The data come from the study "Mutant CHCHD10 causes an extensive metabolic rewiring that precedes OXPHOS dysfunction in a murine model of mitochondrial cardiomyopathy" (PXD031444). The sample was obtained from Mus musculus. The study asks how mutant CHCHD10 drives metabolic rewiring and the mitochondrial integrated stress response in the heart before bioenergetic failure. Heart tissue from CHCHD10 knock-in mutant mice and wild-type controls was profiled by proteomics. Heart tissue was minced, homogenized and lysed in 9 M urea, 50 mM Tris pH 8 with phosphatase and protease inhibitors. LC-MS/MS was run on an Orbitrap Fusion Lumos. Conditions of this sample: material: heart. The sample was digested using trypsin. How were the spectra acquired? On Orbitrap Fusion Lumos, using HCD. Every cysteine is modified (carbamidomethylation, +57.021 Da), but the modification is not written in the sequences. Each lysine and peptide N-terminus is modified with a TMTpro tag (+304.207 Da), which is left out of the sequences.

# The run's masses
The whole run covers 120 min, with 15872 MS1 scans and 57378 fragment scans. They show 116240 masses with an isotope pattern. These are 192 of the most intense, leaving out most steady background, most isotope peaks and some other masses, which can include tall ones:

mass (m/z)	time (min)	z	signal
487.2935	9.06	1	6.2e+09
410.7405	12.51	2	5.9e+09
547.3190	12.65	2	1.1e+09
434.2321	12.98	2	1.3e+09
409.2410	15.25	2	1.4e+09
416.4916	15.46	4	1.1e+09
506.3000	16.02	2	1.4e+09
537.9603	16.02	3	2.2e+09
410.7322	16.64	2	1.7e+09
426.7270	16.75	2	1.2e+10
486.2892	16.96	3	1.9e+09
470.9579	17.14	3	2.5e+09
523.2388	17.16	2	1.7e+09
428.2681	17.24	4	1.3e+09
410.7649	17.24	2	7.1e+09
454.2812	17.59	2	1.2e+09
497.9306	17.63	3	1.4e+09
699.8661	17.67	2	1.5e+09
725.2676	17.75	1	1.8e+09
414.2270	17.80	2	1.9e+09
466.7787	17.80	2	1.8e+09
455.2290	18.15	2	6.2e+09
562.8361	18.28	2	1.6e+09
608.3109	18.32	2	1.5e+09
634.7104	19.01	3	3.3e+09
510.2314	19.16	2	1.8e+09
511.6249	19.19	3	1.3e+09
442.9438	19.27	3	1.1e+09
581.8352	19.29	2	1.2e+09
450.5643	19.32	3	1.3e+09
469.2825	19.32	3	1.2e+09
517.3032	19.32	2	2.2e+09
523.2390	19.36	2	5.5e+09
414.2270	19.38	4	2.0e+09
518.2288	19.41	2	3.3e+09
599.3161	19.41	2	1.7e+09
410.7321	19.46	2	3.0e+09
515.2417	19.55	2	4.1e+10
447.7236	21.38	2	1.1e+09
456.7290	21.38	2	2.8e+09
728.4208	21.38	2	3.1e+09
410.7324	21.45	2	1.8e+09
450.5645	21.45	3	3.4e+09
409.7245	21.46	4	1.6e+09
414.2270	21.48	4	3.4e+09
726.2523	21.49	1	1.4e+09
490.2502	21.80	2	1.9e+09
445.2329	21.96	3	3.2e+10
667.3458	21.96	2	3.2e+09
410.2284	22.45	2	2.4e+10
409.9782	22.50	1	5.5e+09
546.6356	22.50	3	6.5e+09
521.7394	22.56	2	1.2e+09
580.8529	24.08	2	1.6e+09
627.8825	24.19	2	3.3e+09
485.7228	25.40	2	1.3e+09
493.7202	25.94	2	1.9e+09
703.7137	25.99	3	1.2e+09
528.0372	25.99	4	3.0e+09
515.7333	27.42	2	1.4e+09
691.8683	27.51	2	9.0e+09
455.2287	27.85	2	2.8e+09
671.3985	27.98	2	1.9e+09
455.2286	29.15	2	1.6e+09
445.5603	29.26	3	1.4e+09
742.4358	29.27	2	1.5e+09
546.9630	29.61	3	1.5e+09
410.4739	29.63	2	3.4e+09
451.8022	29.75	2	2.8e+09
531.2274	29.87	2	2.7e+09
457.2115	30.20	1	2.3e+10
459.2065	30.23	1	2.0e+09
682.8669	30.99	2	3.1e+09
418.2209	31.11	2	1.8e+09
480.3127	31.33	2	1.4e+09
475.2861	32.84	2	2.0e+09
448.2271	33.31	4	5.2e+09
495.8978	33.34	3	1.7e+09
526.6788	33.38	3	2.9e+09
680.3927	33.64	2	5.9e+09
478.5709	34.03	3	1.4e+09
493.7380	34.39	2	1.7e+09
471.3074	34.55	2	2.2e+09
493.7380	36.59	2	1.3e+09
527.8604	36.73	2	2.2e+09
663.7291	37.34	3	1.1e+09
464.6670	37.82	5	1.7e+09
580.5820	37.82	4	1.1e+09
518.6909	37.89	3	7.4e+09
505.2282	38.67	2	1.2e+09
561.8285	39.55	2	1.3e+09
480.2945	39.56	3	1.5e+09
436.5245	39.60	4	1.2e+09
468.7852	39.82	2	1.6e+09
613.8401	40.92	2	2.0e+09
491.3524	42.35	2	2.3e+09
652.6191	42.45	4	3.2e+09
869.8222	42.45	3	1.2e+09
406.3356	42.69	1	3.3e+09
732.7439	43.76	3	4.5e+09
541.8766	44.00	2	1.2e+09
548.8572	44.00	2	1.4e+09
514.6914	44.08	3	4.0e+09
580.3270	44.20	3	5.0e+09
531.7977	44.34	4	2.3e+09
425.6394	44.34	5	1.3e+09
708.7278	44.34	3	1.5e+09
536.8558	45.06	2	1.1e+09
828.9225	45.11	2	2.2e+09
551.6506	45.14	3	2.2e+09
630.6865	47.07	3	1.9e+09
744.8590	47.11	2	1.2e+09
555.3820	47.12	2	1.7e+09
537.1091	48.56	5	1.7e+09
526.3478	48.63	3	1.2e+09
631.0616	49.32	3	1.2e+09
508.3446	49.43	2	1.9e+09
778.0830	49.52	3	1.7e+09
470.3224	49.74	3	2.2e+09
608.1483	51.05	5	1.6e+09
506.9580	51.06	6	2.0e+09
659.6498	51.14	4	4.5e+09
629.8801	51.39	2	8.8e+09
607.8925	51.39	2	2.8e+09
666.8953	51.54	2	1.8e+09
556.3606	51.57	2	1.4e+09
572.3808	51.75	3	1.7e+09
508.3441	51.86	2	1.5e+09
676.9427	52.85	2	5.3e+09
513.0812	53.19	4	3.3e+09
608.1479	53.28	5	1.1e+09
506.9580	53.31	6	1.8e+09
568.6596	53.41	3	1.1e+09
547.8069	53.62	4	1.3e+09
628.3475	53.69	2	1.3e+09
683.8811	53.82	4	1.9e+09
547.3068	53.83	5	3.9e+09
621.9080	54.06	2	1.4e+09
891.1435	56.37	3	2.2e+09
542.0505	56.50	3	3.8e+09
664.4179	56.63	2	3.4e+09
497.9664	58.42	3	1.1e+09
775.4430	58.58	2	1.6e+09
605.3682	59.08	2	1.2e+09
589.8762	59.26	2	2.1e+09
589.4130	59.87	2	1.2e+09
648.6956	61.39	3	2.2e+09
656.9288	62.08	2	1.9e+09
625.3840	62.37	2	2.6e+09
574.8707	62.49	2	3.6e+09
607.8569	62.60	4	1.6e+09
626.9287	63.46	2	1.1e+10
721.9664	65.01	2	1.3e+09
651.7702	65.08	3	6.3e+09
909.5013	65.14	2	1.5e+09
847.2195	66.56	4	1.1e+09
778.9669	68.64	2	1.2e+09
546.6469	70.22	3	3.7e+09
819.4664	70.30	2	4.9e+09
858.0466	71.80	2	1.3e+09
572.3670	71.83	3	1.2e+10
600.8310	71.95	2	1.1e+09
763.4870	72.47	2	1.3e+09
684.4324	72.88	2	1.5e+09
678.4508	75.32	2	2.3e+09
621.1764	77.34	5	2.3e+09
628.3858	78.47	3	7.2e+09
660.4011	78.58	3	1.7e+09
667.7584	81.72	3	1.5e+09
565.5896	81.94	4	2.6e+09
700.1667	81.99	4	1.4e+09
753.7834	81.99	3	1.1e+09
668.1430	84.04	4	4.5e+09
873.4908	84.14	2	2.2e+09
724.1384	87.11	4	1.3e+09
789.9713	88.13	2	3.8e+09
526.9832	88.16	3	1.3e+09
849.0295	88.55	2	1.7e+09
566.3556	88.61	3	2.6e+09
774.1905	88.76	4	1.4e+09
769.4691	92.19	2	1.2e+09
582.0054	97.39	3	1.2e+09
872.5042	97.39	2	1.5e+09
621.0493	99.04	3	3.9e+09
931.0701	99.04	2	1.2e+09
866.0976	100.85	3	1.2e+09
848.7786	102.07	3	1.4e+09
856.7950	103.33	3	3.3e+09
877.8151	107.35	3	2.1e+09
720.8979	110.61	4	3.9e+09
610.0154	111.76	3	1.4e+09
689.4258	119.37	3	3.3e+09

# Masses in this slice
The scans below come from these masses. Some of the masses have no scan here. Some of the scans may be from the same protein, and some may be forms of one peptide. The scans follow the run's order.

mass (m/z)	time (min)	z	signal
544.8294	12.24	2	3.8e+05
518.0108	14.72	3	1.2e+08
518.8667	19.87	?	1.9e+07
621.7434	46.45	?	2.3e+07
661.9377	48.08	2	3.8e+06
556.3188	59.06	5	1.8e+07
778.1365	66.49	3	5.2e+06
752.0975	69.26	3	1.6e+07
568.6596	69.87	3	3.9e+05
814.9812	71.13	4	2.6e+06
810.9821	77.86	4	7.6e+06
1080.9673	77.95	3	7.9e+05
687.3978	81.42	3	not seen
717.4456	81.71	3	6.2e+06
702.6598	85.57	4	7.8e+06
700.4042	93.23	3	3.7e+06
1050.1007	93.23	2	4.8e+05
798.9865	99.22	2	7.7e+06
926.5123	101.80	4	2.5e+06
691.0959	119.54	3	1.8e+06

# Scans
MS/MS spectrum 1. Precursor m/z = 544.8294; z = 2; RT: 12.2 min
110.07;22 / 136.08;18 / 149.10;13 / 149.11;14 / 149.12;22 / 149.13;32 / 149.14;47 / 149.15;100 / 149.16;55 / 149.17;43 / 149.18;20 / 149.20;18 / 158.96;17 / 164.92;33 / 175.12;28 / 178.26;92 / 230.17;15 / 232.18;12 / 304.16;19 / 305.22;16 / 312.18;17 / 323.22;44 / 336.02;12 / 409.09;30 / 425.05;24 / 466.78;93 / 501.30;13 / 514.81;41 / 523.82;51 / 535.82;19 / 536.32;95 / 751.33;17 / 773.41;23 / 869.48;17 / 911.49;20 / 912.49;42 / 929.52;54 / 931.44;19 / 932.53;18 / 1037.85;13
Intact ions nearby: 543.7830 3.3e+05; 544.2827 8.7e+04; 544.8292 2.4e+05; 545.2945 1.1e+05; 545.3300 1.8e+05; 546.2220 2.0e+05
Hits: none found

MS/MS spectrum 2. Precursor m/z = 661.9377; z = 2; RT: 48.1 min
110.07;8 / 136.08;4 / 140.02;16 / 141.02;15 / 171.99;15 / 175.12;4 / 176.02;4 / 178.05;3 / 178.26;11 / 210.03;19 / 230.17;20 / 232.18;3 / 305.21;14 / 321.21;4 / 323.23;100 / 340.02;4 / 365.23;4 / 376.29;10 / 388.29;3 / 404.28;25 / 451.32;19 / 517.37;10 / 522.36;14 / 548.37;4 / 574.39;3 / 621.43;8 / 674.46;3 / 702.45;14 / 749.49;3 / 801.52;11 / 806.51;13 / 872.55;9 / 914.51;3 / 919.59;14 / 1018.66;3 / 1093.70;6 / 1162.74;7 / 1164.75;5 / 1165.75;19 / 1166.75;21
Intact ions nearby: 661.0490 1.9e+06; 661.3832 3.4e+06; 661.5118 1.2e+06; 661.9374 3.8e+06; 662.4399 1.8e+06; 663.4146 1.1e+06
Hits:
1) VLGQVAK (firm, 99%)
From: Complement C5 (C5, P06684)
Fragment ions:
m/z 305.21: intact tag
m/z 376.29: a1
m/z 404.28: b1
m/z 451.32: y1
m/z 517.37: b2
m/z 522.36: y2
m/z 574.39: b3
m/z 621.43: y3
m/z 674.46: a4
m/z 702.45: b4
m/z 749.49: y4
m/z 801.52: b5
m/z 806.51: y5
m/z 872.55: b6
m/z 919.59: y6

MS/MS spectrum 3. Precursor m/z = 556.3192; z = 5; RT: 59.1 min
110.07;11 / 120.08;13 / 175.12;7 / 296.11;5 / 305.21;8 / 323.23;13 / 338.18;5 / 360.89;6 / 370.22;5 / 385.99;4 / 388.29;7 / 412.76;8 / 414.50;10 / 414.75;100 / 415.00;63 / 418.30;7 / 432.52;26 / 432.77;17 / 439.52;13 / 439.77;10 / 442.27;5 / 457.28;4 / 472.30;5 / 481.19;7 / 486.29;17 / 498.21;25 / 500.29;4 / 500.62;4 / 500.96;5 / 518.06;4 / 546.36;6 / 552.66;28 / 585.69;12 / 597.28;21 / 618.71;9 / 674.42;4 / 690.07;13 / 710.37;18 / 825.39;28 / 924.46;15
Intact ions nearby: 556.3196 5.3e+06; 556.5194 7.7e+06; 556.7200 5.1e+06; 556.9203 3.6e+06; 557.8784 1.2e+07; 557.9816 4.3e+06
Hits: unassigned

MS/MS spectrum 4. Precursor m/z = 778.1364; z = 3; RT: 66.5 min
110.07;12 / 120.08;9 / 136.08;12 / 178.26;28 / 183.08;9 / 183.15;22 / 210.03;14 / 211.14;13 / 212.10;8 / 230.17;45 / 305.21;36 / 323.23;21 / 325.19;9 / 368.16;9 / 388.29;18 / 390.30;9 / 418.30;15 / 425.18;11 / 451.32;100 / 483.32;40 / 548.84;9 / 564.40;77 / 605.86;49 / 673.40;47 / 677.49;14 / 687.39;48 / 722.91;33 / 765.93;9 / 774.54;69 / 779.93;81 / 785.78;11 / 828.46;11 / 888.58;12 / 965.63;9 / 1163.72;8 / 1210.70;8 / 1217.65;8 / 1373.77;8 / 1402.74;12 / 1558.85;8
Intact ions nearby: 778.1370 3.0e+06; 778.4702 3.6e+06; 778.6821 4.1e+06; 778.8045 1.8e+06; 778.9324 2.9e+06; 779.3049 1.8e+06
Hits:
1) LKDMNYANPIIK (firm, 99%)
From: Complement C5 (C5, P06684)
Fragment ions:
m/z 136.08: imm Y
m/z 183.15: int PI-CO
m/z 211.14: int PI
m/z 212.10: int NP
m/z 305.21: intact tag
m/z 325.19: int NPI
m/z 390.30: a1
m/z 418.30: b1
m/z 451.32: y1
m/z 483.32: b3++
m/z 548.84: b4++
m/z 564.40: y2
m/z 605.86: b5++
m/z 677.49: y3
m/z 687.39: b6++
m/z 722.91: b7++
m/z 774.54: y4
m/z 779.93: b8++
m/z 828.46: b9++
m/z 888.58: y5
m/z 965.63: b3
m/z 1210.70: b5
m/z 1373.77: b6
m/z 1558.85: b8

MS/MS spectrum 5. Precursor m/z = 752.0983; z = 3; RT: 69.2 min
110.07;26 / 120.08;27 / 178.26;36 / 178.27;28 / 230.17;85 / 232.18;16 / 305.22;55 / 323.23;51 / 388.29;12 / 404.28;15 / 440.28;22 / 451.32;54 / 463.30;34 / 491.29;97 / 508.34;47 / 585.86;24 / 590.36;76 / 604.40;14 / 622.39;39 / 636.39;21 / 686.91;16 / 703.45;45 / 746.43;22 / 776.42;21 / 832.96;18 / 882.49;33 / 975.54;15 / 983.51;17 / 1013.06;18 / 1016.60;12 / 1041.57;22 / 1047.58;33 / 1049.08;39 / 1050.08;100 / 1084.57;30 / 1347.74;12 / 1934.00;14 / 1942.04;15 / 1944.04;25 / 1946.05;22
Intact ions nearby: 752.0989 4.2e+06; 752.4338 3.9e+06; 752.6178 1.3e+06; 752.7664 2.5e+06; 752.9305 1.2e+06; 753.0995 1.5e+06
Hits:
1) WVLEHRNQLEGHK (tentative, 60%)
From: Decapping nuclease (Dxo, G3UX82), if the peptide is right
Fragment ions:
m/z 110.07: imm H
m/z 305.22: intact tag
m/z 451.32: y1
m/z 463.30: a1
m/z 491.29: b1
m/z 590.36: b2
m/z 703.45: b3
m/z 746.43: p-NH3+++
m/z 776.42: y10++
m/z 832.96: y11++

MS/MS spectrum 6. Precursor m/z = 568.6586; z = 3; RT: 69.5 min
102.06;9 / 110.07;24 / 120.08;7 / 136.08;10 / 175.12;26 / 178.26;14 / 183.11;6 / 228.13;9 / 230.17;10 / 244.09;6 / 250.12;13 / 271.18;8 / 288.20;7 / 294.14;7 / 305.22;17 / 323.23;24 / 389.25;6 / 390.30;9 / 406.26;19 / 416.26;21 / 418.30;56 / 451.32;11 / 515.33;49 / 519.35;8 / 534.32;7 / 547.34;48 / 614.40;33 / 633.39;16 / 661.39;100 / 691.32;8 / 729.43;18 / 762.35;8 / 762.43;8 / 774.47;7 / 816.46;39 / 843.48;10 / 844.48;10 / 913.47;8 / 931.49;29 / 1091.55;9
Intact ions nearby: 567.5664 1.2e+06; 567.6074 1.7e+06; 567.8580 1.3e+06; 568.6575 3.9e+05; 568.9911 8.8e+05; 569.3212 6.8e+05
Hits: no reliable match

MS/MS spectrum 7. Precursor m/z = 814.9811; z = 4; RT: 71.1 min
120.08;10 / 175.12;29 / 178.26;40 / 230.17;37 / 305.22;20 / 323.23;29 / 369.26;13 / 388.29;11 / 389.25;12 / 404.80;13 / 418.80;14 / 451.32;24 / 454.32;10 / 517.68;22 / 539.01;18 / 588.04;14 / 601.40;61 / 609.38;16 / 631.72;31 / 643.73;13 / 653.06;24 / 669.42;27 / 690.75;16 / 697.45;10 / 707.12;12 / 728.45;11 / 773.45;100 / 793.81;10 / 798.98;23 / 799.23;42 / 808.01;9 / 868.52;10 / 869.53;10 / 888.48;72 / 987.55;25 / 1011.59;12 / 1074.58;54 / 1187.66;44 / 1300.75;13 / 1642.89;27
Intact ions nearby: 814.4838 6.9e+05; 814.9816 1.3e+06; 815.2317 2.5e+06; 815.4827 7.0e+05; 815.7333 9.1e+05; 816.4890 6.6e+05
Hits:
1) KVAGM[Oxidation]AKPNMIISVN[Deamidated]GDLVTIR (firm, 99%)
From: Fatty acid-binding protein, adipocyte (Fabp4, P04117)
Fragment ions:
m/z 175.12: y1
m/z 305.22: intact tag
m/z 369.26: b1++
m/z 389.25: y3
m/z 418.80: b2++
m/z 454.32: b3++
m/z 539.01: b7+++
m/z 601.40: y5
m/z 609.38: b9+++
m/z 653.06: b10+++
m/z 690.75: b11+++
m/z 728.45: b12+++
m/z 773.45: y7
m/z 798.98: p-CH4SO++++
m/z 799.23: p-CH4SO++++ iso1
m/z 808.01: b7++
m/z 888.48: y8
m/z 987.55: y9
m/z 1074.58: y10
m/z 1187.66: y11
m/z 1300.75: y12
m/z 1642.89: y15

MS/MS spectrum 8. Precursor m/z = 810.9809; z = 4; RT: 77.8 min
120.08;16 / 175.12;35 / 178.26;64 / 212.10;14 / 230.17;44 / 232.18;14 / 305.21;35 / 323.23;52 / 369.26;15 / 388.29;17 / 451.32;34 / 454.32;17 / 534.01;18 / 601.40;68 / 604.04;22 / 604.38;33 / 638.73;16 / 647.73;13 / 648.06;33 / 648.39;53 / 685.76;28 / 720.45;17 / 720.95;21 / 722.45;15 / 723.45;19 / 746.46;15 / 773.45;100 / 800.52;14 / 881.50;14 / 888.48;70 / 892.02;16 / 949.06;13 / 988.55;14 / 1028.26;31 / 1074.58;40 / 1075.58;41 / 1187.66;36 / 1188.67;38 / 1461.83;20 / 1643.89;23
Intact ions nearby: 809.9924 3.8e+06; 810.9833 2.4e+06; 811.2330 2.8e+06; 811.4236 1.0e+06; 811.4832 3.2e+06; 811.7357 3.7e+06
Against scan 7, the neutral mass is about 16.00 Da lighter. Shared peaks include that scan's b1++, b3++, y1, y5, y7, y8, y10 and y11. Shifted by that mass, divided by the ion's charge: scan 7's b9+++ to 604.04, b10+++ to 647.73.
Hits:
1) KVAGMAKPNMIISVN[Deamidated]GDLVTIR (good, 90%)
From: Fatty acid-binding protein, adipocyte (Fabp4, P04117)
Fragment ions:
m/z 175.12: y1
m/z 305.21: intact tag
m/z 369.26: b1++
m/z 454.32: b3++
m/z 601.40: y5
m/z 604.04: b9+++
m/z 604.38: b9+++ iso1
m/z 647.73: b10+++
m/z 773.45: y7
m/z 888.48: y8
m/z 1074.58: y10
m/z 1075.58: y10 iso1
m/z 1187.66: y11
m/z 1188.67: y11 iso1

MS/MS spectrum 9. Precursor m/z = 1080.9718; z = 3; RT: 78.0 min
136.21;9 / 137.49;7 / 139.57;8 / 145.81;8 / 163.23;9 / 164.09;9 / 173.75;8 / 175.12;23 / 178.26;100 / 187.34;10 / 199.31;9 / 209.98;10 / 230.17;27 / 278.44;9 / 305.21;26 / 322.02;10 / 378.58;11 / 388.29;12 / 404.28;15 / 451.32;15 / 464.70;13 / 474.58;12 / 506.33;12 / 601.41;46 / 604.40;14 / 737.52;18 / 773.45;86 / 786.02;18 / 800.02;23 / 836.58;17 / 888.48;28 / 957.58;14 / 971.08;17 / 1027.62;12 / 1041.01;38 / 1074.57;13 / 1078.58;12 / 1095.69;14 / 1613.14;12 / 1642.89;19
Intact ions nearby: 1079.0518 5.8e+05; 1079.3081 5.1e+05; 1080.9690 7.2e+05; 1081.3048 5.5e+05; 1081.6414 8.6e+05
The same neutral mass as scan 8, at another charge and at about the same time. Recurring here: scan 8's y1, y5, y7, y8 and y10.
Hits:
1) KVAGMAKPNMIISVN[Deamidated]GDLVTIR (firm, 99%)
From: Fatty acid-binding protein, adipocyte (Fabp4, P04117)
Fragment ions:
m/z 175.12: y1
m/z 305.21: intact tag
m/z 601.41: y5
m/z 737.52: b1
m/z 773.45: y7
m/z 800.02: b7++
m/z 836.58: b2
m/z 888.48: y8
m/z 971.08: b10++
m/z 1027.62: b11++
m/z 1074.57: y10
m/z 1095.69: b5
m/z 1642.89: y15

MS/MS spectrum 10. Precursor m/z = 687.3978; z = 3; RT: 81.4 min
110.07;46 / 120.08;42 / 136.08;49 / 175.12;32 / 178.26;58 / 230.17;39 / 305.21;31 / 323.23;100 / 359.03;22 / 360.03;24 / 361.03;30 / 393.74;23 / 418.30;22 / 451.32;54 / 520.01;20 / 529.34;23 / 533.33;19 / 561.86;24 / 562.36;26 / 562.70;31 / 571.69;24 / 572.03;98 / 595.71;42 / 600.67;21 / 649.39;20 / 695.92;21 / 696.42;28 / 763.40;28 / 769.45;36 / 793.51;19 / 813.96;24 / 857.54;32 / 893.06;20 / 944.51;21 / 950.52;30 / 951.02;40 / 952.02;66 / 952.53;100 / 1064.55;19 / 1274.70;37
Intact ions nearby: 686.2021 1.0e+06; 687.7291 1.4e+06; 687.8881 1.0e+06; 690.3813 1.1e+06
Hits:
1) EVPRPLSTLPMFNVR (good, 90%)
From: Alpha-sarcoglycan (Sgca, P82350)
Fragment ions:
m/z 120.08: imm F
m/z 175.12: y1
m/z 305.21: intact tag
m/z 393.74: b4++
m/z 533.33: b2
m/z 649.39: b9++
m/z 763.40: y6
m/z 769.45: b4-NH3
m/z 813.96: y14++
m/z 1064.55: y9
m/z 1274.70: y11

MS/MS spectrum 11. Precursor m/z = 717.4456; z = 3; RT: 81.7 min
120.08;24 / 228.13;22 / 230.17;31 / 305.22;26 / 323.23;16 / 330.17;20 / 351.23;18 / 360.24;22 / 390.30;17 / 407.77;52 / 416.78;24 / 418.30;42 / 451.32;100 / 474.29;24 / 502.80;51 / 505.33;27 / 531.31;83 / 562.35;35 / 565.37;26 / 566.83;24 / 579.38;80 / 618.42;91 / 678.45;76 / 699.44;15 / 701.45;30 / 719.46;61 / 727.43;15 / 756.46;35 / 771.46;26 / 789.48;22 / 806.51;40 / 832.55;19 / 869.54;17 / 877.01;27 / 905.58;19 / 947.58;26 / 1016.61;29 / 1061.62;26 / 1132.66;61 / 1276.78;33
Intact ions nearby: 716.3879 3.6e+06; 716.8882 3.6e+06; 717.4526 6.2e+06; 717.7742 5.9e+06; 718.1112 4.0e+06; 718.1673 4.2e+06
Hits:
1) SIITLDGGALVQVQK (good, 90%)
From: Fatty acid-binding protein, adipocyte (Fabp4, P04117)
Fragment ions:
m/z 228.13: int VQ
m/z 305.22: intact tag
m/z 330.17: int TLD
m/z 451.32: y1
m/z 505.33: b2
m/z 562.35: y2-NH3
m/z 579.38: y2
m/z 618.42: b3
m/z 678.45: y3
m/z 701.45: b4-H2O
m/z 719.46: b4
m/z 789.48: y4-NH3
m/z 806.51: y4
m/z 832.55: b5
m/z 905.58: y5
m/z 947.58: b6
m/z 1061.62: b8
m/z 1132.66: b9

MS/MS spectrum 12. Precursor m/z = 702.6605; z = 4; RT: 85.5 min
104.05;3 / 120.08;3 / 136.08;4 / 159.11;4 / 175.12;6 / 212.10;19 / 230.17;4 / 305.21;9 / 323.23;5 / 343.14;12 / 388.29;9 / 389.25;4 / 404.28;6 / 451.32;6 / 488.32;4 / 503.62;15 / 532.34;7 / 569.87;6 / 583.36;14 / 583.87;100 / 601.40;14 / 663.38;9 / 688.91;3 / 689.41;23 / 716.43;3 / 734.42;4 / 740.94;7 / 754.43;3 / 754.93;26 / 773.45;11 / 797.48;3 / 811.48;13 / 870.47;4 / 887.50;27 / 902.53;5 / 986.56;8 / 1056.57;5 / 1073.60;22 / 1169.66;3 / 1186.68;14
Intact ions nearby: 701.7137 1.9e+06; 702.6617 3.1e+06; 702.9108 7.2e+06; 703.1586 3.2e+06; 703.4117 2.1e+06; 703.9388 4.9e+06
Against scan 9, this peptide measures about 433.28 Da lighter. The peaks in common include that scan's y1, y5 and y7.
Hits:
1) VAGMAKPNMIISVNGDLVTIR (firm, 99%)
From: Fatty acid-binding protein, adipocyte (Fabp4, P04117)
Fragment ions:
m/z 104.05: imm M
m/z 175.12: y1
m/z 212.10: int PN
m/z 305.21: intact tag
m/z 343.14: int PNM
m/z 389.25: y3
m/z 404.28: b1
m/z 488.32: y4
m/z 532.34: b3
m/z 583.87: b6++
m/z 601.40: y5
m/z 663.38: b4
m/z 689.41: b8++
m/z 716.43: y6
m/z 734.42: b5
m/z 754.93: b9++
m/z 773.45: y7
m/z 811.48: b10++
m/z 870.47: y8-NH3
m/z 887.50: y8
m/z 902.53: b12-H2O++
m/z 986.56: y9
m/z 1056.57: y10-NH3
m/z 1073.60: y10
m/z 1169.66: y11-NH3
m/z 1186.68: y11

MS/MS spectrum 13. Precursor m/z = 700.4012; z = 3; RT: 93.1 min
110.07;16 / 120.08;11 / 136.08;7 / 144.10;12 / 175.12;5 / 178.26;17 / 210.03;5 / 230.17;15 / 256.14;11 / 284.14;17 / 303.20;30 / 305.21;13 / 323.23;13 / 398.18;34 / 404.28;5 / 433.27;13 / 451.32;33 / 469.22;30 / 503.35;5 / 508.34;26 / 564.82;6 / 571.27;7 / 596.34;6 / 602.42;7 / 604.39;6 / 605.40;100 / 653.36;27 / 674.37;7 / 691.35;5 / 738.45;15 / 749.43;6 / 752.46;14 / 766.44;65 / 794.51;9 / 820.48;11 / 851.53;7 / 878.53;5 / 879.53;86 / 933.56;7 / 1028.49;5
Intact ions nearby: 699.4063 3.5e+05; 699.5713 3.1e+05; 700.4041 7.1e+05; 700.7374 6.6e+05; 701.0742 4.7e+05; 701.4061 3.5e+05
Hits:
1) QYGIIPWNAFPGK (firm, 99%)
From: Neuronal membrane glycoprotein M6-b (Gpm6b, P35803)
Fragment ions:
m/z 120.08: imm F
m/z 136.08: imm Y
m/z 256.14: int PW-CO
m/z 284.14: int PW
m/z 303.20: y3++
m/z 305.21: intact tag
m/z 398.18: int PWN
m/z 433.27: b1
m/z 451.32: y1
m/z 469.22: int PWNA
m/z 508.34: y2
m/z 596.34: b2
m/z 605.40: y3
m/z 653.36: b3
m/z 738.45: a4
m/z 752.46: y4
m/z 766.44: b4
m/z 851.53: a5
m/z 879.53: b5

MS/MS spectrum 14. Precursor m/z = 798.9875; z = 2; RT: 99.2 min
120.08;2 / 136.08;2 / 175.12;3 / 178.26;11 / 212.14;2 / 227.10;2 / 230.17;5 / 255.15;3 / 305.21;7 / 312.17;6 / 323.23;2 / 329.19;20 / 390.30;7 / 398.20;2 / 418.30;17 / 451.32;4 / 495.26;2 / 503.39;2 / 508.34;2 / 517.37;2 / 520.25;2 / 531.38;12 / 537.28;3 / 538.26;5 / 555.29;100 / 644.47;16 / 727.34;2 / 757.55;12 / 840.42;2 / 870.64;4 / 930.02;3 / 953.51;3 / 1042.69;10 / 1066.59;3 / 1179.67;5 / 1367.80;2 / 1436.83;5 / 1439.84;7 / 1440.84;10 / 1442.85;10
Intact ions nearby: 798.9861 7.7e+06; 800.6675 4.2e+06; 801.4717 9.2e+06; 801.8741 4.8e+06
Hits:
1) LLLLIGDPEGPR (firm, 99%)
From: Alpha-sarcoglycan (Sgca, P82350)
Fragment ions:
m/z 175.12: y1
m/z 227.10: int PE
m/z 255.15: y2-NH3
m/z 305.21: intact tag
m/z 312.17: y3-NH3
m/z 329.19: y3
m/z 390.30: a1
m/z 418.30: b1
m/z 503.39: a2
m/z 531.38: b2
m/z 537.28: y5-H2O
m/z 538.26: y5-NH3
m/z 555.29: y5
m/z 644.47: b3
m/z 727.34: y7
m/z 757.55: b4
m/z 840.42: y8
m/z 870.64: b5
m/z 953.51: y9
m/z 1042.69: b7
m/z 1066.59: y10
m/z 1179.67: y11

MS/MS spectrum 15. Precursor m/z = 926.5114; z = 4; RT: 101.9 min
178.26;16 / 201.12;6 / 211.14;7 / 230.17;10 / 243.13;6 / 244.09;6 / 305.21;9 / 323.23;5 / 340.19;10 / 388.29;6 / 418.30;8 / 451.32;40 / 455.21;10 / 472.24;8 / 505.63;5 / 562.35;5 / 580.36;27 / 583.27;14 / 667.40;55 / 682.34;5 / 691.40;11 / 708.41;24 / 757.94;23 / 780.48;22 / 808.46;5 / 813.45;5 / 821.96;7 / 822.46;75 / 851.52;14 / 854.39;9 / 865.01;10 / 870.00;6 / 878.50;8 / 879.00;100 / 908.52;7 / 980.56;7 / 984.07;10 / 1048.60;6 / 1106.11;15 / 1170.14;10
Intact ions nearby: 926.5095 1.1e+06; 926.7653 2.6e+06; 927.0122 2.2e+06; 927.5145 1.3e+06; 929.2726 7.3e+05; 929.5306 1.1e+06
Hits:
1) LSADYEKVELPLEDQVGDLEALSEK (firm, 99%)
From: A-kinase anchor protein 12 (Akap12, Q9WTQ5)
Fragment ions:
m/z 201.12: int LS
m/z 211.14: int LP
m/z 243.13: int EL
m/z 244.09: int DQ
m/z 305.21: intact tag
m/z 340.19: int ELP
m/z 418.30: b1
m/z 451.32: y1
m/z 455.21: int PLED
m/z 562.35: y2-H2O
m/z 580.36: y2
m/z 583.27: int PLEDQ
m/z 667.40: y3
m/z 682.34: int PLEDQV
m/z 691.40: b4
m/z 708.41: b7++
m/z 757.94: b8++
m/z 780.48: y4
m/z 813.45: b9-H2O++
m/z 822.46: b9++
m/z 851.52: y5
m/z 870.00: b10-H2O++
m/z 879.00: b10++
m/z 980.56: y6
m/z 984.07: b12++
m/z 1048.60: b13++
m/z 1106.11: b14++
m/z 1170.14: b15++

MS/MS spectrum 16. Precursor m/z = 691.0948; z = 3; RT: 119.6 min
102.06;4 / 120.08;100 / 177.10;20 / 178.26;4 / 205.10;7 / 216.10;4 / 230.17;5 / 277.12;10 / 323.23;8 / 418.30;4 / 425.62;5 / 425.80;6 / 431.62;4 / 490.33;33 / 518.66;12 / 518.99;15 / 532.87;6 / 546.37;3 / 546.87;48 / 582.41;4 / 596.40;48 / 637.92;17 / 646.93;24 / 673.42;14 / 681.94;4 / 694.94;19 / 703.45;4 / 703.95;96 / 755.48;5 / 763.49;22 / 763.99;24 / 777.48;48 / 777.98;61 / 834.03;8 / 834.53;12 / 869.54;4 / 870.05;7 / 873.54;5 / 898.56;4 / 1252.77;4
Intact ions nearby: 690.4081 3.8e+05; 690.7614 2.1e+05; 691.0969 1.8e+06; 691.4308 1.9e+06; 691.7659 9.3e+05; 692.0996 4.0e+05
Hits:
1) GLLVGEFLSTVLSK (tentative, 60%)
From: Complement C5 (C5, P06684), if the peptide is right
Fragment ions:
m/z 102.06: imm E
m/z 120.08: imm F
m/z 834.53: y5-NH3
m/z 873.54: b6

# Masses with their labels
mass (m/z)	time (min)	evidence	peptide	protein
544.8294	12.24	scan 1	unknown	-
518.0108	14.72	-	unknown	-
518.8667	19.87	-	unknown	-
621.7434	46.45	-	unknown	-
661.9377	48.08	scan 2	VLGQVAK	C5
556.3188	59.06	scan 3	unknown	-
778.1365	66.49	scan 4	LKDMNYANPIIK	C5
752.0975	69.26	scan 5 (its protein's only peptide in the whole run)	WVLEHRNQLEGHK (uncertain)	Dxo, if the peptide is right (rests on one peptide)
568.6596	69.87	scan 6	unknown	-
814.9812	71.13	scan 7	KVAGM[Oxidation]AKPNMIISVN[Deamidated]GDLVTIR	Fabp4
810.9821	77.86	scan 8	KVAGMAKPNMIISVN[Deamidated]GDLVTIR	Fabp4
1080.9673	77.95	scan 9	KVAGMAKPNMIISVN[Deamidated]GDLVTIR	Fabp4
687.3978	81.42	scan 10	EVPRPLSTLPMFNVR	Sgca
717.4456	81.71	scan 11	SIITLDGGALVQVQK	Fabp4
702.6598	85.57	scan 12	VAGMAKPNMIISVNGDLVTIR	Fabp4
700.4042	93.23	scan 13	QYGIIPWNAFPGK	Gpm6b
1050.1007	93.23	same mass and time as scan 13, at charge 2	QYGIIPWNAFPGK	Gpm6b
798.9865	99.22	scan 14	LLLLIGDPEGPR	Sgca
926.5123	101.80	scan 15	LSADYEKVELPLEDQVGDLEALSEK	Akap12
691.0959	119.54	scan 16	GLLVGEFLSTVLSK (uncertain)	C5, if the peptide is right

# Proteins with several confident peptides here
- Scans 2 and 4: 2 peptides of Complement C5 (C5, P06684). These scans cover residues 1089-1095 and 1265-1276 of its 1680 residues. Scan 16 may belong here too.
- Scans 7, 8, 9, 11 and 12: 3 peptides of Fatty acid-binding protein, adipocyte (Fabp4, P04117). These scans cover residues 32-53 and 83-97 of its 132 residues.
- Scans 10 and 14: 2 peptides of Alpha-sarcoglycan (Sgca, P82350). These scans cover residues 120-131 and 352-366 of its 387 residues.